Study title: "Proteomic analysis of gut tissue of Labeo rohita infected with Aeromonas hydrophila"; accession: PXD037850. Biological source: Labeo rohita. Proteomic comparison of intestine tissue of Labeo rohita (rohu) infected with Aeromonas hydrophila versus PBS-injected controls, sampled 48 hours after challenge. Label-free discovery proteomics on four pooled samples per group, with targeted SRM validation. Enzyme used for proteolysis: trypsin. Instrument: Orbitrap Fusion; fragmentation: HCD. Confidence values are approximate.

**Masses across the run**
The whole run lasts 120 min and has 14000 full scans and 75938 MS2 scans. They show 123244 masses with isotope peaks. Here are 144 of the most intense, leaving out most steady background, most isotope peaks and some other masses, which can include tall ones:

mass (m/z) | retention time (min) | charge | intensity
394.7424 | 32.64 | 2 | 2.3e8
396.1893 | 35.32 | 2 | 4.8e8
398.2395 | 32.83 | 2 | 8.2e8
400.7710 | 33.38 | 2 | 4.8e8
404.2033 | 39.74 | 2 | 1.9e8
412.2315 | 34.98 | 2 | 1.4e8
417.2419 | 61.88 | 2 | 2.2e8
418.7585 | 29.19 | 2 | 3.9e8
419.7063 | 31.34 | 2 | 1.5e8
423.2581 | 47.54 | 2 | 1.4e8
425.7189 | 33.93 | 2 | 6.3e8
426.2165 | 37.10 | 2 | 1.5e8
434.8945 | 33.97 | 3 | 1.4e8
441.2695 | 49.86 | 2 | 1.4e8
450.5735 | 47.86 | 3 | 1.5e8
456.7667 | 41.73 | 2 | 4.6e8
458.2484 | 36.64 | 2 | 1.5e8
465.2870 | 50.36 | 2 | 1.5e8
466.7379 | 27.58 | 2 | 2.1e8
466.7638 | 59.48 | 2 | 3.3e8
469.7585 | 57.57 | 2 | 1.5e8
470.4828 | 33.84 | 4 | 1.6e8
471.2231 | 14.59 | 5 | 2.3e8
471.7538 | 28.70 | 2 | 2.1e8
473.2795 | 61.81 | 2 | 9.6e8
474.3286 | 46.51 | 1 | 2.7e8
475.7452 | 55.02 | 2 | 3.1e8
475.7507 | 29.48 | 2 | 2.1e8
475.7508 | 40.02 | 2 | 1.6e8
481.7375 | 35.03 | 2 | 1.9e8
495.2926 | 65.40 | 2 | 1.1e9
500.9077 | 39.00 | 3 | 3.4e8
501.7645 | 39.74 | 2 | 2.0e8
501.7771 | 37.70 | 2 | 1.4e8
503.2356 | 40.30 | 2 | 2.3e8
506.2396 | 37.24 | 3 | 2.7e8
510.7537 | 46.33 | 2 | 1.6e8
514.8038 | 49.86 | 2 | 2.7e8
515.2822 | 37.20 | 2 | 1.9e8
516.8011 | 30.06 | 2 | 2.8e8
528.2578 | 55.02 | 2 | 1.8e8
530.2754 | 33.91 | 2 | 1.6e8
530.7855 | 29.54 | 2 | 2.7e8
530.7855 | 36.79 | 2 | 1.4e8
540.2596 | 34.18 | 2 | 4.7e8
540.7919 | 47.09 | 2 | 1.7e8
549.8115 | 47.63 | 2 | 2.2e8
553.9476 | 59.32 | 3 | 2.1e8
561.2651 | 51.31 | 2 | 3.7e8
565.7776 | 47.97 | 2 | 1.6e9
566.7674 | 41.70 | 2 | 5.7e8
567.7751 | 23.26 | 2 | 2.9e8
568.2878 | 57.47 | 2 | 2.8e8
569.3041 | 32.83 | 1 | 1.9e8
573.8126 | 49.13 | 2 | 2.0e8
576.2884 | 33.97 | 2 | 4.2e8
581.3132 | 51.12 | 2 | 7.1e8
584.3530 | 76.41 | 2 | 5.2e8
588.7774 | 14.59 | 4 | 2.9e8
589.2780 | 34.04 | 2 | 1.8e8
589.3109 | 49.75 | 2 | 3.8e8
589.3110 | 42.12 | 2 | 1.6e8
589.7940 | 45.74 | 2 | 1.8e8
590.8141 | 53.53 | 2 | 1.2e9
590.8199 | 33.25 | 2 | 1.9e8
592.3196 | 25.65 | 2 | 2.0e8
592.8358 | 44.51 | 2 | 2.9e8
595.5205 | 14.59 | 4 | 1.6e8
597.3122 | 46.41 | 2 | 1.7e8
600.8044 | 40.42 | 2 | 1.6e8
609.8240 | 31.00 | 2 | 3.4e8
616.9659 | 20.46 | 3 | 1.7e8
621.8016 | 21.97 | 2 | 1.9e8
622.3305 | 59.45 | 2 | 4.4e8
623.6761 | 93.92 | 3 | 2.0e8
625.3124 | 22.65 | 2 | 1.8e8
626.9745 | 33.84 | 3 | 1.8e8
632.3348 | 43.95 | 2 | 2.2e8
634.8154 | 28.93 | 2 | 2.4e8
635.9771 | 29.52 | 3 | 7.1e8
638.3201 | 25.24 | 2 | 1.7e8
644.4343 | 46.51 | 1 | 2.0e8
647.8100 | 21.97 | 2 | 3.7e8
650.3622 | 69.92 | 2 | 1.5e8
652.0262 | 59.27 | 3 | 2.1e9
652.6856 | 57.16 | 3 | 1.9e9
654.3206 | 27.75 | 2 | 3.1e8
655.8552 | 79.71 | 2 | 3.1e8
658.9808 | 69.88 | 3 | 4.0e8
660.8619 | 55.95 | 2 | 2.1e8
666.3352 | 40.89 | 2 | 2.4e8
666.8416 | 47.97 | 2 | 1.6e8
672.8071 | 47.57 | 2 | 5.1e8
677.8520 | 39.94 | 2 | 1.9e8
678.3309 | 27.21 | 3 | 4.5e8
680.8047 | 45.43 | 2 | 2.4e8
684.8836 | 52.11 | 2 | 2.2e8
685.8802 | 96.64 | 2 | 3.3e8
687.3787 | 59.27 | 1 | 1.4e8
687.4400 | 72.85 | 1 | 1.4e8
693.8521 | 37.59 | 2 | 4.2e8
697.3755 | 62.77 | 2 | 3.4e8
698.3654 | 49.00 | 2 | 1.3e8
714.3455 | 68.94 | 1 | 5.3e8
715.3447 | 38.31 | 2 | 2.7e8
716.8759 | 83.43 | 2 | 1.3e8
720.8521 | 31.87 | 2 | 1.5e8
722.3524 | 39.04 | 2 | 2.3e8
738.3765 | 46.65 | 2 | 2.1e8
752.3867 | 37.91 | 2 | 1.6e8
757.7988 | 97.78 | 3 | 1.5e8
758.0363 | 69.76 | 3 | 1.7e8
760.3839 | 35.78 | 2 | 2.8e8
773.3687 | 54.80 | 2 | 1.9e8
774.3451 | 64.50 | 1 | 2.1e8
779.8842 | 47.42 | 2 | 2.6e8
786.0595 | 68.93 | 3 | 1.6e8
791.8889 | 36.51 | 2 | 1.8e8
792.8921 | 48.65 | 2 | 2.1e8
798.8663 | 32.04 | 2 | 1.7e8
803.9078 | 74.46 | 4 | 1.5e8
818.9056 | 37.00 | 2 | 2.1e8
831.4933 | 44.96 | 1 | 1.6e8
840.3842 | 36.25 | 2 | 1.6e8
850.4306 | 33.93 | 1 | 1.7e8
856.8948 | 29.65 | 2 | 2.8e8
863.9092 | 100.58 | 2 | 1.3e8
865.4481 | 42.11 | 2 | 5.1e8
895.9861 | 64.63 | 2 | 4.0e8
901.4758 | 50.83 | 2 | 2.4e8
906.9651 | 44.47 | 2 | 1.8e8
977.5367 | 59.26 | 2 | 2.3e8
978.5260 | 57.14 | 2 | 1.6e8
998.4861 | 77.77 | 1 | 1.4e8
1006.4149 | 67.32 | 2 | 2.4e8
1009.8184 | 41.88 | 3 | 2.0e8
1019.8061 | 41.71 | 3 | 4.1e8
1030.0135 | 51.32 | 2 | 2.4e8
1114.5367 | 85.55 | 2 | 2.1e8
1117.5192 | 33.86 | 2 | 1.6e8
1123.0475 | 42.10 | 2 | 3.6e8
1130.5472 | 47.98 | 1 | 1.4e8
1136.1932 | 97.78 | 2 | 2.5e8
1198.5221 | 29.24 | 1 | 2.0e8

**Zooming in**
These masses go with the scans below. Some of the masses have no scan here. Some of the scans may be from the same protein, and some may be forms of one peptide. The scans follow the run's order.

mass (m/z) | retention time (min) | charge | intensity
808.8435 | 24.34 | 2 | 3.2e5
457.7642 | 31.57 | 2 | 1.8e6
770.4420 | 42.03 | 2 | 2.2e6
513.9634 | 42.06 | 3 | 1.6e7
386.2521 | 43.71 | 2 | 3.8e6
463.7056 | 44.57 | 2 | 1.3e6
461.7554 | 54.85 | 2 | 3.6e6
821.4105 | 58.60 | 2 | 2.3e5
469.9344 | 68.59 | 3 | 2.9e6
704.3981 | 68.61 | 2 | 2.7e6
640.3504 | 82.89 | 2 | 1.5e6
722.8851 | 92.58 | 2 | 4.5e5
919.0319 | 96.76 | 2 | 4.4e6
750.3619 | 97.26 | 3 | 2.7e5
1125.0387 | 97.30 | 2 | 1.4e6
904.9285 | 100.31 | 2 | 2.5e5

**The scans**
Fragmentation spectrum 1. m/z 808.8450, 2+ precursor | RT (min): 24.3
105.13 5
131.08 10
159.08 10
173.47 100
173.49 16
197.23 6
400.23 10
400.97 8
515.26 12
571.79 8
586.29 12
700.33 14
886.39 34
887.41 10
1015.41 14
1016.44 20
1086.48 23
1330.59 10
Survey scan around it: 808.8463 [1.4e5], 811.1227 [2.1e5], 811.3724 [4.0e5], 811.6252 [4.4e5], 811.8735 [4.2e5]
Matched peaks: 400.23: y4 | 515.26: y5 +D | 586.29: y6 +A | 700.33: y7 +N | 886.39: y9 +GE | 1086.48: y11 +AE | 159.08: b2 +SA | 131.08: a2
Candidate: SAEGGEAEGENADGAPR
Conf.: high, 90%
From: AT-hook motif nuclear-localized protein 10 (H4Q32_006396, A0ABQ8LRH3)

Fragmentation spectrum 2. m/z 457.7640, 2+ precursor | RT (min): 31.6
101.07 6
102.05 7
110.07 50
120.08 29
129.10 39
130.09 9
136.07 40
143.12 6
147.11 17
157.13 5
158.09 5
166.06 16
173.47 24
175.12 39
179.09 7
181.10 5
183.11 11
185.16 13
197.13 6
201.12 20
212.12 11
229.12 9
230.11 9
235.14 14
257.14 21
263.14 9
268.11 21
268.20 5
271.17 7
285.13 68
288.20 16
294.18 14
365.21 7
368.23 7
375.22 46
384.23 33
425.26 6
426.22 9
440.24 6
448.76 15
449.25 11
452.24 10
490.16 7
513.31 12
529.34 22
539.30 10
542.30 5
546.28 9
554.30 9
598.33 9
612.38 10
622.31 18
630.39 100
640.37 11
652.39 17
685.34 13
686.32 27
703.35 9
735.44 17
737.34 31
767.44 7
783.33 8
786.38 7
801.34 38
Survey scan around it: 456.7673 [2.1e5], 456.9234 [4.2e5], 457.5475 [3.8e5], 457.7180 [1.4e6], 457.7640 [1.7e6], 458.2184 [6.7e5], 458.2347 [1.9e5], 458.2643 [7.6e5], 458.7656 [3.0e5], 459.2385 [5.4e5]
Matched peaks: 175.12: y1 +R | 288.20: y2 +L | 529.34: y4 +QI | 630.39: y5 +T | 767.44: y6 +H | 384.23: y6^2 | 285.13: b2 +FH | 158.09: y1-17 | 271.17: y2-17 | 612.38: y5-18 | 375.22: y6-18^2 | 257.14: a2 | 448.76: parent-18^2 | 449.25: parent-17^2 | 230.11: int. TQ | 101.07: imm. Q | 110.07: imm. H | 120.08: imm. F
Candidate: FHTQILR
Conf.: very high, 99%
From: Ras-related protein R-Ras (H4Q32_010084, A0ABQ8MTW7)

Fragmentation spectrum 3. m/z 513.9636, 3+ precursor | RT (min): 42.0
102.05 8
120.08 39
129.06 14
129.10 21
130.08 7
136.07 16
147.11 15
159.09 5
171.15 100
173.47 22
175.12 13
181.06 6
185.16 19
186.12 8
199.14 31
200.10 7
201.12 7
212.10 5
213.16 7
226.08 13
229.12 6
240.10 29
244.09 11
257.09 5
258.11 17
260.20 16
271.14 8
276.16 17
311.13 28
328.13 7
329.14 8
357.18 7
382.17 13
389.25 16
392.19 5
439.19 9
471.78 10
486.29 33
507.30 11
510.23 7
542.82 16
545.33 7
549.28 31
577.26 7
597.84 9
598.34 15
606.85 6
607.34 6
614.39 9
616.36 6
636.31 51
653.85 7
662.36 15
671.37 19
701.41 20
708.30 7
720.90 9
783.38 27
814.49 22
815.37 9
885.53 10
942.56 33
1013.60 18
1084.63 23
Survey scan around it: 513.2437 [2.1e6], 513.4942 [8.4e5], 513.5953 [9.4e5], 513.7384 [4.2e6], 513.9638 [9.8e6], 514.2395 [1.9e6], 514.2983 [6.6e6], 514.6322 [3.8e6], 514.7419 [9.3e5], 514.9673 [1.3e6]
Matched peaks: 147.11: y1 +K | 260.20: y2 +L | 486.29: y4 +PE | 614.39: y5 +K | 701.41: y6 +S | 814.49: y7 +L | 885.53: y8 +A | 942.56: y9 +G | 471.78: y9^2 | 1013.60: y10 +A | 507.30: y10^2 | 1084.63: y11 +A | 542.82: y11^2 | 606.85: y12^2 +Q | 671.37: y13^2 +E | 720.90: y14^2 +V | 199.14: b2 +VV | 129.10: y1-18 | 130.08: y1-17 | 597.84: y12-18^2 | 598.34: y12-17^2 | 662.36: y13-18^2 | 171.15: a2 | 129.06: int. AG | 200.10: int. QA | 201.12: int. LS | 229.12: int. VE | 240.10: int. EQ-18 | 258.11: int. EQ | 271.14: int. QAA | 311.13: int. EQA-18 | 329.14: int. EQA | 357.18: int. VEQ | 102.05: imm. E
Candidate: VVEQAAGALSKPELK
Conf.: very high, 99%
From: Saccharopine dehydrogenase-like oxidoreductase (ROHU_020140, A0A498N3L1)
Probable co-eluting peptide: ENFSC(cam)LTR (2+), giving 175.12: y1 | 244.09: b2 | 276.16: y2 | 389.25: y3 | 549.28: y4 | 636.31: y5 | 783.38: y6

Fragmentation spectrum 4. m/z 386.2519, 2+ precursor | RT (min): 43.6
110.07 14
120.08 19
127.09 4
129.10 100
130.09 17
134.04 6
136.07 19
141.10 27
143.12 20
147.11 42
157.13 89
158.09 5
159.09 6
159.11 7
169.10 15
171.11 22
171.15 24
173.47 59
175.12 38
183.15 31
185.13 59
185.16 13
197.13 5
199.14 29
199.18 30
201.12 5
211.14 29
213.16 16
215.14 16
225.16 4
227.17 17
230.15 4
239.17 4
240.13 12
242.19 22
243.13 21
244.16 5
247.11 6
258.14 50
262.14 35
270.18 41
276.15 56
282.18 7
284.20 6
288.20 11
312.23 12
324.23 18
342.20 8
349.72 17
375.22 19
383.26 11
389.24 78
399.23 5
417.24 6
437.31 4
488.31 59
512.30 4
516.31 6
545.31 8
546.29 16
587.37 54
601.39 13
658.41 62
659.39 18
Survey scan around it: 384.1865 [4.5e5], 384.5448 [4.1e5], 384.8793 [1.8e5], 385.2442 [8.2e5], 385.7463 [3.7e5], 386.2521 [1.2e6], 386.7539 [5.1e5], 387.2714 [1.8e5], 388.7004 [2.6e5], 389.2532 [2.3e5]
Matched peaks: 147.11: y1 +K | 276.15: y2 +E | 389.24: y3 +L | 488.31: y4 +V | 587.37: y5 +V | 658.41: y6 +A | 185.13: b2 +LA | 284.20: b3 +V | 383.26: b4 +V | 129.10: y1-18 | 130.09: y1-17 | 258.14: y2-18 | 157.13: a2 | 270.18: int. AVV | 312.23: int. VVL | 342.20: int. VLE
Candidate: LAVVLEK
Conf.: very high, 99%
From: AT-hook motif nuclear-localized protein 10 (H4Q32_006396, A0ABQ8LRH3)

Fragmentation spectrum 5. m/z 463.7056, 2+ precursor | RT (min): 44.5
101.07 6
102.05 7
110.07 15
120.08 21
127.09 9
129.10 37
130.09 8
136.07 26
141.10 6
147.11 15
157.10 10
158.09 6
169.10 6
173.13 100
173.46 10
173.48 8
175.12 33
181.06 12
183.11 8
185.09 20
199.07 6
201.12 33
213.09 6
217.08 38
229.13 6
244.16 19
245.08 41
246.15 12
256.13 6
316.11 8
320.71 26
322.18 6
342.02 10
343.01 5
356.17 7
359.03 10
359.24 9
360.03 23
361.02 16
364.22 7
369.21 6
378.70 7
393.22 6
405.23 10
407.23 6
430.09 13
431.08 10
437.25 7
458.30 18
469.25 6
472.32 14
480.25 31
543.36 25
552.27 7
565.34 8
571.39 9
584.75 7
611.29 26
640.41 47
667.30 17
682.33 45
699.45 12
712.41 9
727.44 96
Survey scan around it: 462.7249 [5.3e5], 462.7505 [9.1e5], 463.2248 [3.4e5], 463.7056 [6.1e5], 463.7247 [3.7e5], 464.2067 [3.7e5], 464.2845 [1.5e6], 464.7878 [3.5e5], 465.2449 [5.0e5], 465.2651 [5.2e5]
Matched peaks: 175.12: y1 +R | 246.15: y2 +A | 393.22: y3 +F | 480.25: y4 +S | 611.29: y5 +M | 682.33: y6 +A | 245.08: b2 +DE | 316.11: b3 +A | 158.09: y1-17 | 229.13: y2-17 | 217.08: a2 | 102.05: imm. E | 120.08: imm. F
Candidate: DEAMSFAR
Conf.: very high, 99%
From: Ras-related protein R-Ras (H4Q32_010084, A0ABQ8MTW7)
Probable co-eluting peptide: TVSPALIAR (2+), giving 201.12: b2 | 359.24: y3 | 472.32: y4 | 543.36: y5 | 640.41: y6 | 727.44: y7

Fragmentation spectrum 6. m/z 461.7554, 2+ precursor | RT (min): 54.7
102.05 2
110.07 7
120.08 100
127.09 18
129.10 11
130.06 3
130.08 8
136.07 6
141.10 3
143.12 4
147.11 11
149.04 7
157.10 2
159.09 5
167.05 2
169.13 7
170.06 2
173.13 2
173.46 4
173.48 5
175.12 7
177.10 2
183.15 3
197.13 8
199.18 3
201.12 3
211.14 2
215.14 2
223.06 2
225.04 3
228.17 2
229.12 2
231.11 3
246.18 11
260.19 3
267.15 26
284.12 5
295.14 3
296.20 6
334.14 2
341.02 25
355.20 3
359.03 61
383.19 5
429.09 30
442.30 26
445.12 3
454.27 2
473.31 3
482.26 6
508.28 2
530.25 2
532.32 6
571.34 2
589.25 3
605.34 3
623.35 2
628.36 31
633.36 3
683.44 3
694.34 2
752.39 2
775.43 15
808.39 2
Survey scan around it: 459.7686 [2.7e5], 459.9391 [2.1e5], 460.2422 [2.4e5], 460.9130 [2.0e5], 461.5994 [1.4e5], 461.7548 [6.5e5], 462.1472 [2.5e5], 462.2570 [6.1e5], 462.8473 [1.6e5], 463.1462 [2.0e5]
Matched peaks: 147.11: y1 +K | 246.18: y2 +V | 442.30: y4 +PV | 571.34: y5 +E | 628.36: y6 +G | 775.43: y7 +F | 295.14: b2 +FF | 129.10: y1-18 | 130.08: y1-17 | 228.17: y2-18 | 267.15: a2 | 169.13: int. PV-28 | 197.13: int. PV | 284.12: int. GEP | 296.20: int. PVV | 334.14: int. FGE | 383.19: int. GEPV | 102.05: imm. E | 120.08: imm. F
Candidate: FFGEPVVK
Conf.: very high, 99%
From: Saccharopine dehydrogenase-like oxidoreductase (ROHU_020140, A0A498N3L1)

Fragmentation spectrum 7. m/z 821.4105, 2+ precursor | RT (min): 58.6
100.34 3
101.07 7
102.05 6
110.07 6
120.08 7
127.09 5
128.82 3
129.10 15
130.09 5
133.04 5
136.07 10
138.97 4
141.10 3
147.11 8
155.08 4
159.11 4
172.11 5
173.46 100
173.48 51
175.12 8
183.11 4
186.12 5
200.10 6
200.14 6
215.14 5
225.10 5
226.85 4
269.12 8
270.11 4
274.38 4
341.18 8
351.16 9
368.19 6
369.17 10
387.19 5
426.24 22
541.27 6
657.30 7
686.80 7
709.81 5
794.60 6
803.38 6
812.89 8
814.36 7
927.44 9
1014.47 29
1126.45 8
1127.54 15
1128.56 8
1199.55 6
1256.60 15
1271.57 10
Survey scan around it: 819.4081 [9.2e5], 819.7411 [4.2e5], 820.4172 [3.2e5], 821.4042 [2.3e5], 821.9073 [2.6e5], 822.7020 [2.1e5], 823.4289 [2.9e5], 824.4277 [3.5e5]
Matched peaks: 175.12: y1 +R | 426.24: y4 +GPP | 541.27: y5 +N(deam) | 814.36: y8 +DSA | 927.44: y9 +L | 1014.47: y10 +S | 1256.60: y12 +EI | 200.10: b2 +QA | 269.12: b3-18 | 270.11: b3-17 | 368.19: b4-18 | 369.17: b4-17 | 101.07: a1 | 172.11: a2 | 812.89: parent-17^2 | 102.05: imm. E
Candidate: QASVEISLDSAN(deam)GPPR
Conf.: very high, 99%
From: AT-hook motif nuclear-localized protein 10 (H4Q32_006396, A0ABQ8LRH3)

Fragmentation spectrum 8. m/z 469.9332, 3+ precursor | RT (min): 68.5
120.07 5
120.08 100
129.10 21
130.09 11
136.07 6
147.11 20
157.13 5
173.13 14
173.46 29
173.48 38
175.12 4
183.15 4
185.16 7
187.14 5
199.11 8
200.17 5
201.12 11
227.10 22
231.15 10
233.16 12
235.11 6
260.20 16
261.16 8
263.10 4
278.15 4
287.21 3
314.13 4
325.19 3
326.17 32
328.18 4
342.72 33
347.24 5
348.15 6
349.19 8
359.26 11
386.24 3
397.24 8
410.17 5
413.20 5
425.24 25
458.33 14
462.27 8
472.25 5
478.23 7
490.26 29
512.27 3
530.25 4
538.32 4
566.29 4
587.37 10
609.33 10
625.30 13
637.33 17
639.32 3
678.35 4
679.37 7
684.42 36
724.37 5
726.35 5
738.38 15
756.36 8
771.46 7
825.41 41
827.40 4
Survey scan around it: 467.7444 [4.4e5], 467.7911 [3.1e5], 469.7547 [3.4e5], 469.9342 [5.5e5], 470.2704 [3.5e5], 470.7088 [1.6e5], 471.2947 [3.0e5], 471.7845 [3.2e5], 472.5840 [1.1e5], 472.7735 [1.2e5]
Matched peaks: 147.11: y1 +K | 260.20: y2 +I | 359.26: y3 +V | 458.33: y4 +V | 587.37: y5 +E | 684.42: y6 +P | 342.72: y6^2 | 771.46: y7 +S | 386.24: y7^2 | 490.26: b4 | 637.33: b5 +F | 129.10: y1-18 | 130.09: y1-17 | 325.19: b3-18 | 326.17: b3-17 | 472.25: b4-18 | 566.29: b10-17^2 | 200.17: a2 | 462.27: a4 | 609.33: a5 | 199.11: int. PE-28 | 227.10: int. PE | 235.11: int. FS | 263.10: int. DF | 314.13: int. SPE | 328.18: int. EVV | 410.17: int. DFF | 413.20: int. SPEV | 425.24: int. PEVV | 120.08: imm. F
Candidate: KVDFFSPEVVIK
Conf.: very high, 99%
From: AT-hook motif nuclear-localized protein 10 (H4Q32_006396, A0ABQ8LRH3)

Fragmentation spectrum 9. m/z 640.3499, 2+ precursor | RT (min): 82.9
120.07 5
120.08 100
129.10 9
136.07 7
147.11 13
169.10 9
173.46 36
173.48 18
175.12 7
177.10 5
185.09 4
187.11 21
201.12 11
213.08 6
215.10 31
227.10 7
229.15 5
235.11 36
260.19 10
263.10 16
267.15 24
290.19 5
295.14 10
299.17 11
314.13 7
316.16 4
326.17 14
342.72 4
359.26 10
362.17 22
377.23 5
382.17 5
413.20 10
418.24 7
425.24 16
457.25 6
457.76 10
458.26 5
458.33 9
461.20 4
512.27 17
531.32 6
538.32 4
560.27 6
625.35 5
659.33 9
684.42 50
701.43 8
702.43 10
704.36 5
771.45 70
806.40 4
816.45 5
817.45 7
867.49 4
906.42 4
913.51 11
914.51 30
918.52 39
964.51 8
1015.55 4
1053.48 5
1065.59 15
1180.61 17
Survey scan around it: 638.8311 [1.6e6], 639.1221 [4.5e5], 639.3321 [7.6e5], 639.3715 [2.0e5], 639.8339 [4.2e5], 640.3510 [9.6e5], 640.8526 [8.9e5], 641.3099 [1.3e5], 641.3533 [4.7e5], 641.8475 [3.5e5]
Compared with scan 8, the neutral mass is about 128.09 Da lighter. The peaks in common include scan 8's y1, y2, y3, y4, y6, y6^2 and y7. Moved by the same mass: scan 8's b4 to 362.17 (b3 here).
Matched peaks: 147.11: y1 +K | 260.19: y2 +I | 359.26: y3 +V | 458.33: y4 +V | 684.42: y6 +PE | 342.72: y6^2 | 771.45: y7 +S | 918.52: y8 +F | 1065.59: y9 +F | 1180.61: y10 +D | 215.10: b2 +VD | 362.17: b3 +F | 129.10: y1-18 | 377.23: y7-18^2 | 187.11: a2 | 185.09: int. SP | 227.10: int. PE | 235.11: int. FS | 263.10: int. DF | 267.15: int. FF-28 | 295.14: int. FF | 314.13: int. SPE | 326.17: int. PEV | 382.17: int. FFS | 413.20: int. SPEV | 425.24: int. PEVV | 538.32: int. PEVVI | 120.08: imm. F
Candidate: VDFFSPEVVIK
Conf.: very high, 99%
From: AT-hook motif nuclear-localized protein 10 (H4Q32_006396, A0ABQ8LRH3)

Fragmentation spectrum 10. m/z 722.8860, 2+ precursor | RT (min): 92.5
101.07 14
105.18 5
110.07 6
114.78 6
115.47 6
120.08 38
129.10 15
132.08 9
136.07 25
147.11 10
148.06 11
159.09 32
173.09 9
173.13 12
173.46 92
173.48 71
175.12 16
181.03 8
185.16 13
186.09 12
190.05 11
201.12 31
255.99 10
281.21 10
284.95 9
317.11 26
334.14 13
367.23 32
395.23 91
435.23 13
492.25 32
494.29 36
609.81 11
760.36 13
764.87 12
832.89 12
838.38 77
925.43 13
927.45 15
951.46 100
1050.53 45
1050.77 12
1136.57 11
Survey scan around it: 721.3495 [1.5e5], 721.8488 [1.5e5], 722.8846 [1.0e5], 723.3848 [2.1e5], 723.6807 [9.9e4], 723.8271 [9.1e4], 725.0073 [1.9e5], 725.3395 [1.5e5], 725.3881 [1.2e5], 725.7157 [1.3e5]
Matched peaks: 175.12: y1 +R | 435.23: y3 +PY | 492.25: y4 +G | 838.38: y7 +SC(cam)V | 951.46: y8 +L | 1050.53: y9 +V | 395.23: b4 | 494.29: b5 +V | 367.23: a4 | 173.13: int. LS-28 | 201.12: int. LS | 101.07: imm. Q | 136.07: imm. Y
Candidate: (pyro)-QAVIVLSC(cam)VGPYR
Conf.: very high, 99%
From: Saccharopine dehydrogenase-like oxidoreductase (ROHU_020140, A0A498N3L1)

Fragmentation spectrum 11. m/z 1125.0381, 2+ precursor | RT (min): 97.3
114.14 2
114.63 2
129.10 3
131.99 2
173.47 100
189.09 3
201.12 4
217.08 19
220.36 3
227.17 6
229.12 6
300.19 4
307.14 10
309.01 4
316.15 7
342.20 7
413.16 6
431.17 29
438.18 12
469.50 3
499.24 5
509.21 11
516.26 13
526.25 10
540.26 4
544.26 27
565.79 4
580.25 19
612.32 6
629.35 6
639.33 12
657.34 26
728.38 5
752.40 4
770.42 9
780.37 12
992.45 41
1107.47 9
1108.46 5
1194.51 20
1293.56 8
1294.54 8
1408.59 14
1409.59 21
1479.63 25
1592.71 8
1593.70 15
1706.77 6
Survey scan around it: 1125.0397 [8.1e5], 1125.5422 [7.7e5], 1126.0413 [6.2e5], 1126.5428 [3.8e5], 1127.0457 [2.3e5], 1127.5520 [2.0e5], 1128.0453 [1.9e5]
Matched peaks: 307.14: y2 +C(cam)K | 438.18: y3 +M | 509.21: y4 +A | 580.25: y5 +A | 780.37: y7 +SL | 992.45: y9 +PD | 1107.47: y10 +D | 1194.51: y11 +S | 1293.56: y12 +V | 1408.59: y13 +D | 1479.63: y14 +A | 1592.71: y15 +I | 217.08: b2 +SE | 316.15: b3 +V | 431.17: b4 +D | 544.26: b5 +I | 657.34: b6 +L | 770.42: b7 +I | 129.10: y1-18 | 413.16: b4-18 | 526.25: b5-18 | 639.33: b6-18 | 189.09: a2 | 516.26: a5 | 629.35: a6 | 201.12: int. SL | 227.17: int. IL | 229.12: int. EV | 342.20: int. DIL | 1409.59: y13+i | 1593.70: y15+i
Candidate: SEVDILIADVSDPDSLAAMC(cam)K
Conf.: very high, 99%
From: Saccharopine dehydrogenase-like oxidoreductase (ROHU_020140, A0A498N3L1)

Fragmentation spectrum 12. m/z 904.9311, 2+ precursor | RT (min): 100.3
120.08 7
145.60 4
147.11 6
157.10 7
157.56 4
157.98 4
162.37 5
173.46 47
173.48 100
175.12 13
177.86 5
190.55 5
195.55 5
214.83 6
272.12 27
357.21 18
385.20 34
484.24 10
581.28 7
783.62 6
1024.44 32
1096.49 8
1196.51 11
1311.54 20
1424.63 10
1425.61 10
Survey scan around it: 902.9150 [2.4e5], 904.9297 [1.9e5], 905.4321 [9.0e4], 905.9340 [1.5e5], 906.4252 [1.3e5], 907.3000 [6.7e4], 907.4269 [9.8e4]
Matched peaks: 175.12: y1 +R | 581.28: y5 | 1024.44: y9 | 1196.51: y11 +TA | 1311.54: y12 +D | 1424.63: y13 +L | 157.10: b1 +(carb)-L | 272.12: b2 +D | 385.20: b3 +I | 357.21: a3 | 120.08: imm. F
Candidate: (carb)-LDILDTAGQEEFGAMR
Conf.: low, 40%
From: Ras-related protein R-Ras (H4Q32_010084, A0ABQ8MTW7), if the peptide is right

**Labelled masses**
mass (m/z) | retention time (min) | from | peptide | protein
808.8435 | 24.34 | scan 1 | SAEGGEAEGENADGAPR | AT-hook motif nuclear-localized protein 10 (A0ABQ8LRH3)
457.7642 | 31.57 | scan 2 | FHTQILR | Ras-related protein R-Ras (A0ABQ8MTW7)
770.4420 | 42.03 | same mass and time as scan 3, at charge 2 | VVEQAAGALSKPELK | Saccharopine dehydrogenase-like oxidoreductase (A0A498N3L1)
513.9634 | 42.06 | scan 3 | VVEQAAGALSKPELK | Saccharopine dehydrogenase-like oxidoreductase (A0A498N3L1)
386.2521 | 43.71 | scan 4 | LAVVLEK | AT-hook motif nuclear-localized protein 10 (A0ABQ8LRH3)
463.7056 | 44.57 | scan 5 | DEAMSFAR | Ras-related protein R-Ras (A0ABQ8MTW7)
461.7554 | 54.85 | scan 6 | FFGEPVVK | Saccharopine dehydrogenase-like oxidoreductase (A0A498N3L1)
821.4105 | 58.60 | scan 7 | QASVEISLDSAN(deam)GPPR | AT-hook motif nuclear-localized protein 10 (A0ABQ8LRH3)
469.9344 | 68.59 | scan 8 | KVDFFSPEVVIK | AT-hook motif nuclear-localized protein 10 (A0ABQ8LRH3)
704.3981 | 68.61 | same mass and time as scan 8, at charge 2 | KVDFFSPEVVIK | AT-hook motif nuclear-localized protein 10 (A0ABQ8LRH3)
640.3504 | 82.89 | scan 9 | VDFFSPEVVIK | AT-hook motif nuclear-localized protein 10 (A0ABQ8LRH3)
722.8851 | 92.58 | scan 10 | (pyro)-QAVIVLSC(cam)VGPYR | Saccharopine dehydrogenase-like oxidoreductase (A0A498N3L1)
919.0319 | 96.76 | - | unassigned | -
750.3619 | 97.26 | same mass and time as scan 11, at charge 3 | SEVDILIADVSDPDSLAAMC(cam)K | Saccharopine dehydrogenase-like oxidoreductase (A0A498N3L1)
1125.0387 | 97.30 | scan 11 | SEVDILIADVSDPDSLAAMC(cam)K | Saccharopine dehydrogenase-like oxidoreductase (A0A498N3L1)
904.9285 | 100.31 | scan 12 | (carb)-LDILDTAGQEEFGAMR (only a guess) | Ras-related protein R-Ras (A0ABQ8MTW7), if the peptide is right

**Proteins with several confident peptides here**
- Scans 1, 4, 7, 8 and 9: 5 peptides of AT-hook motif nuclear-localized protein 10 (H4Q32_006396, A0ABQ8LRH3). These scans cover residues 51-62, 142-157, 279-295 and 306-312 of its 390 residues.
- Scans 2 and 5: 2 peptides of Ras-related protein R-Ras (H4Q32_010084, A0ABQ8MTW7). These scans cover residues 99-105 and 132-139 of its 196 residues. Scan 12 may belong here too.
- Scans 3, 6, 10 and 11: 4 peptides of Saccharopine dehydrogenase-like oxidoreductase (ROHU_020140, A0A498N3L1). These scans cover residues 58-114 of its 340 residues.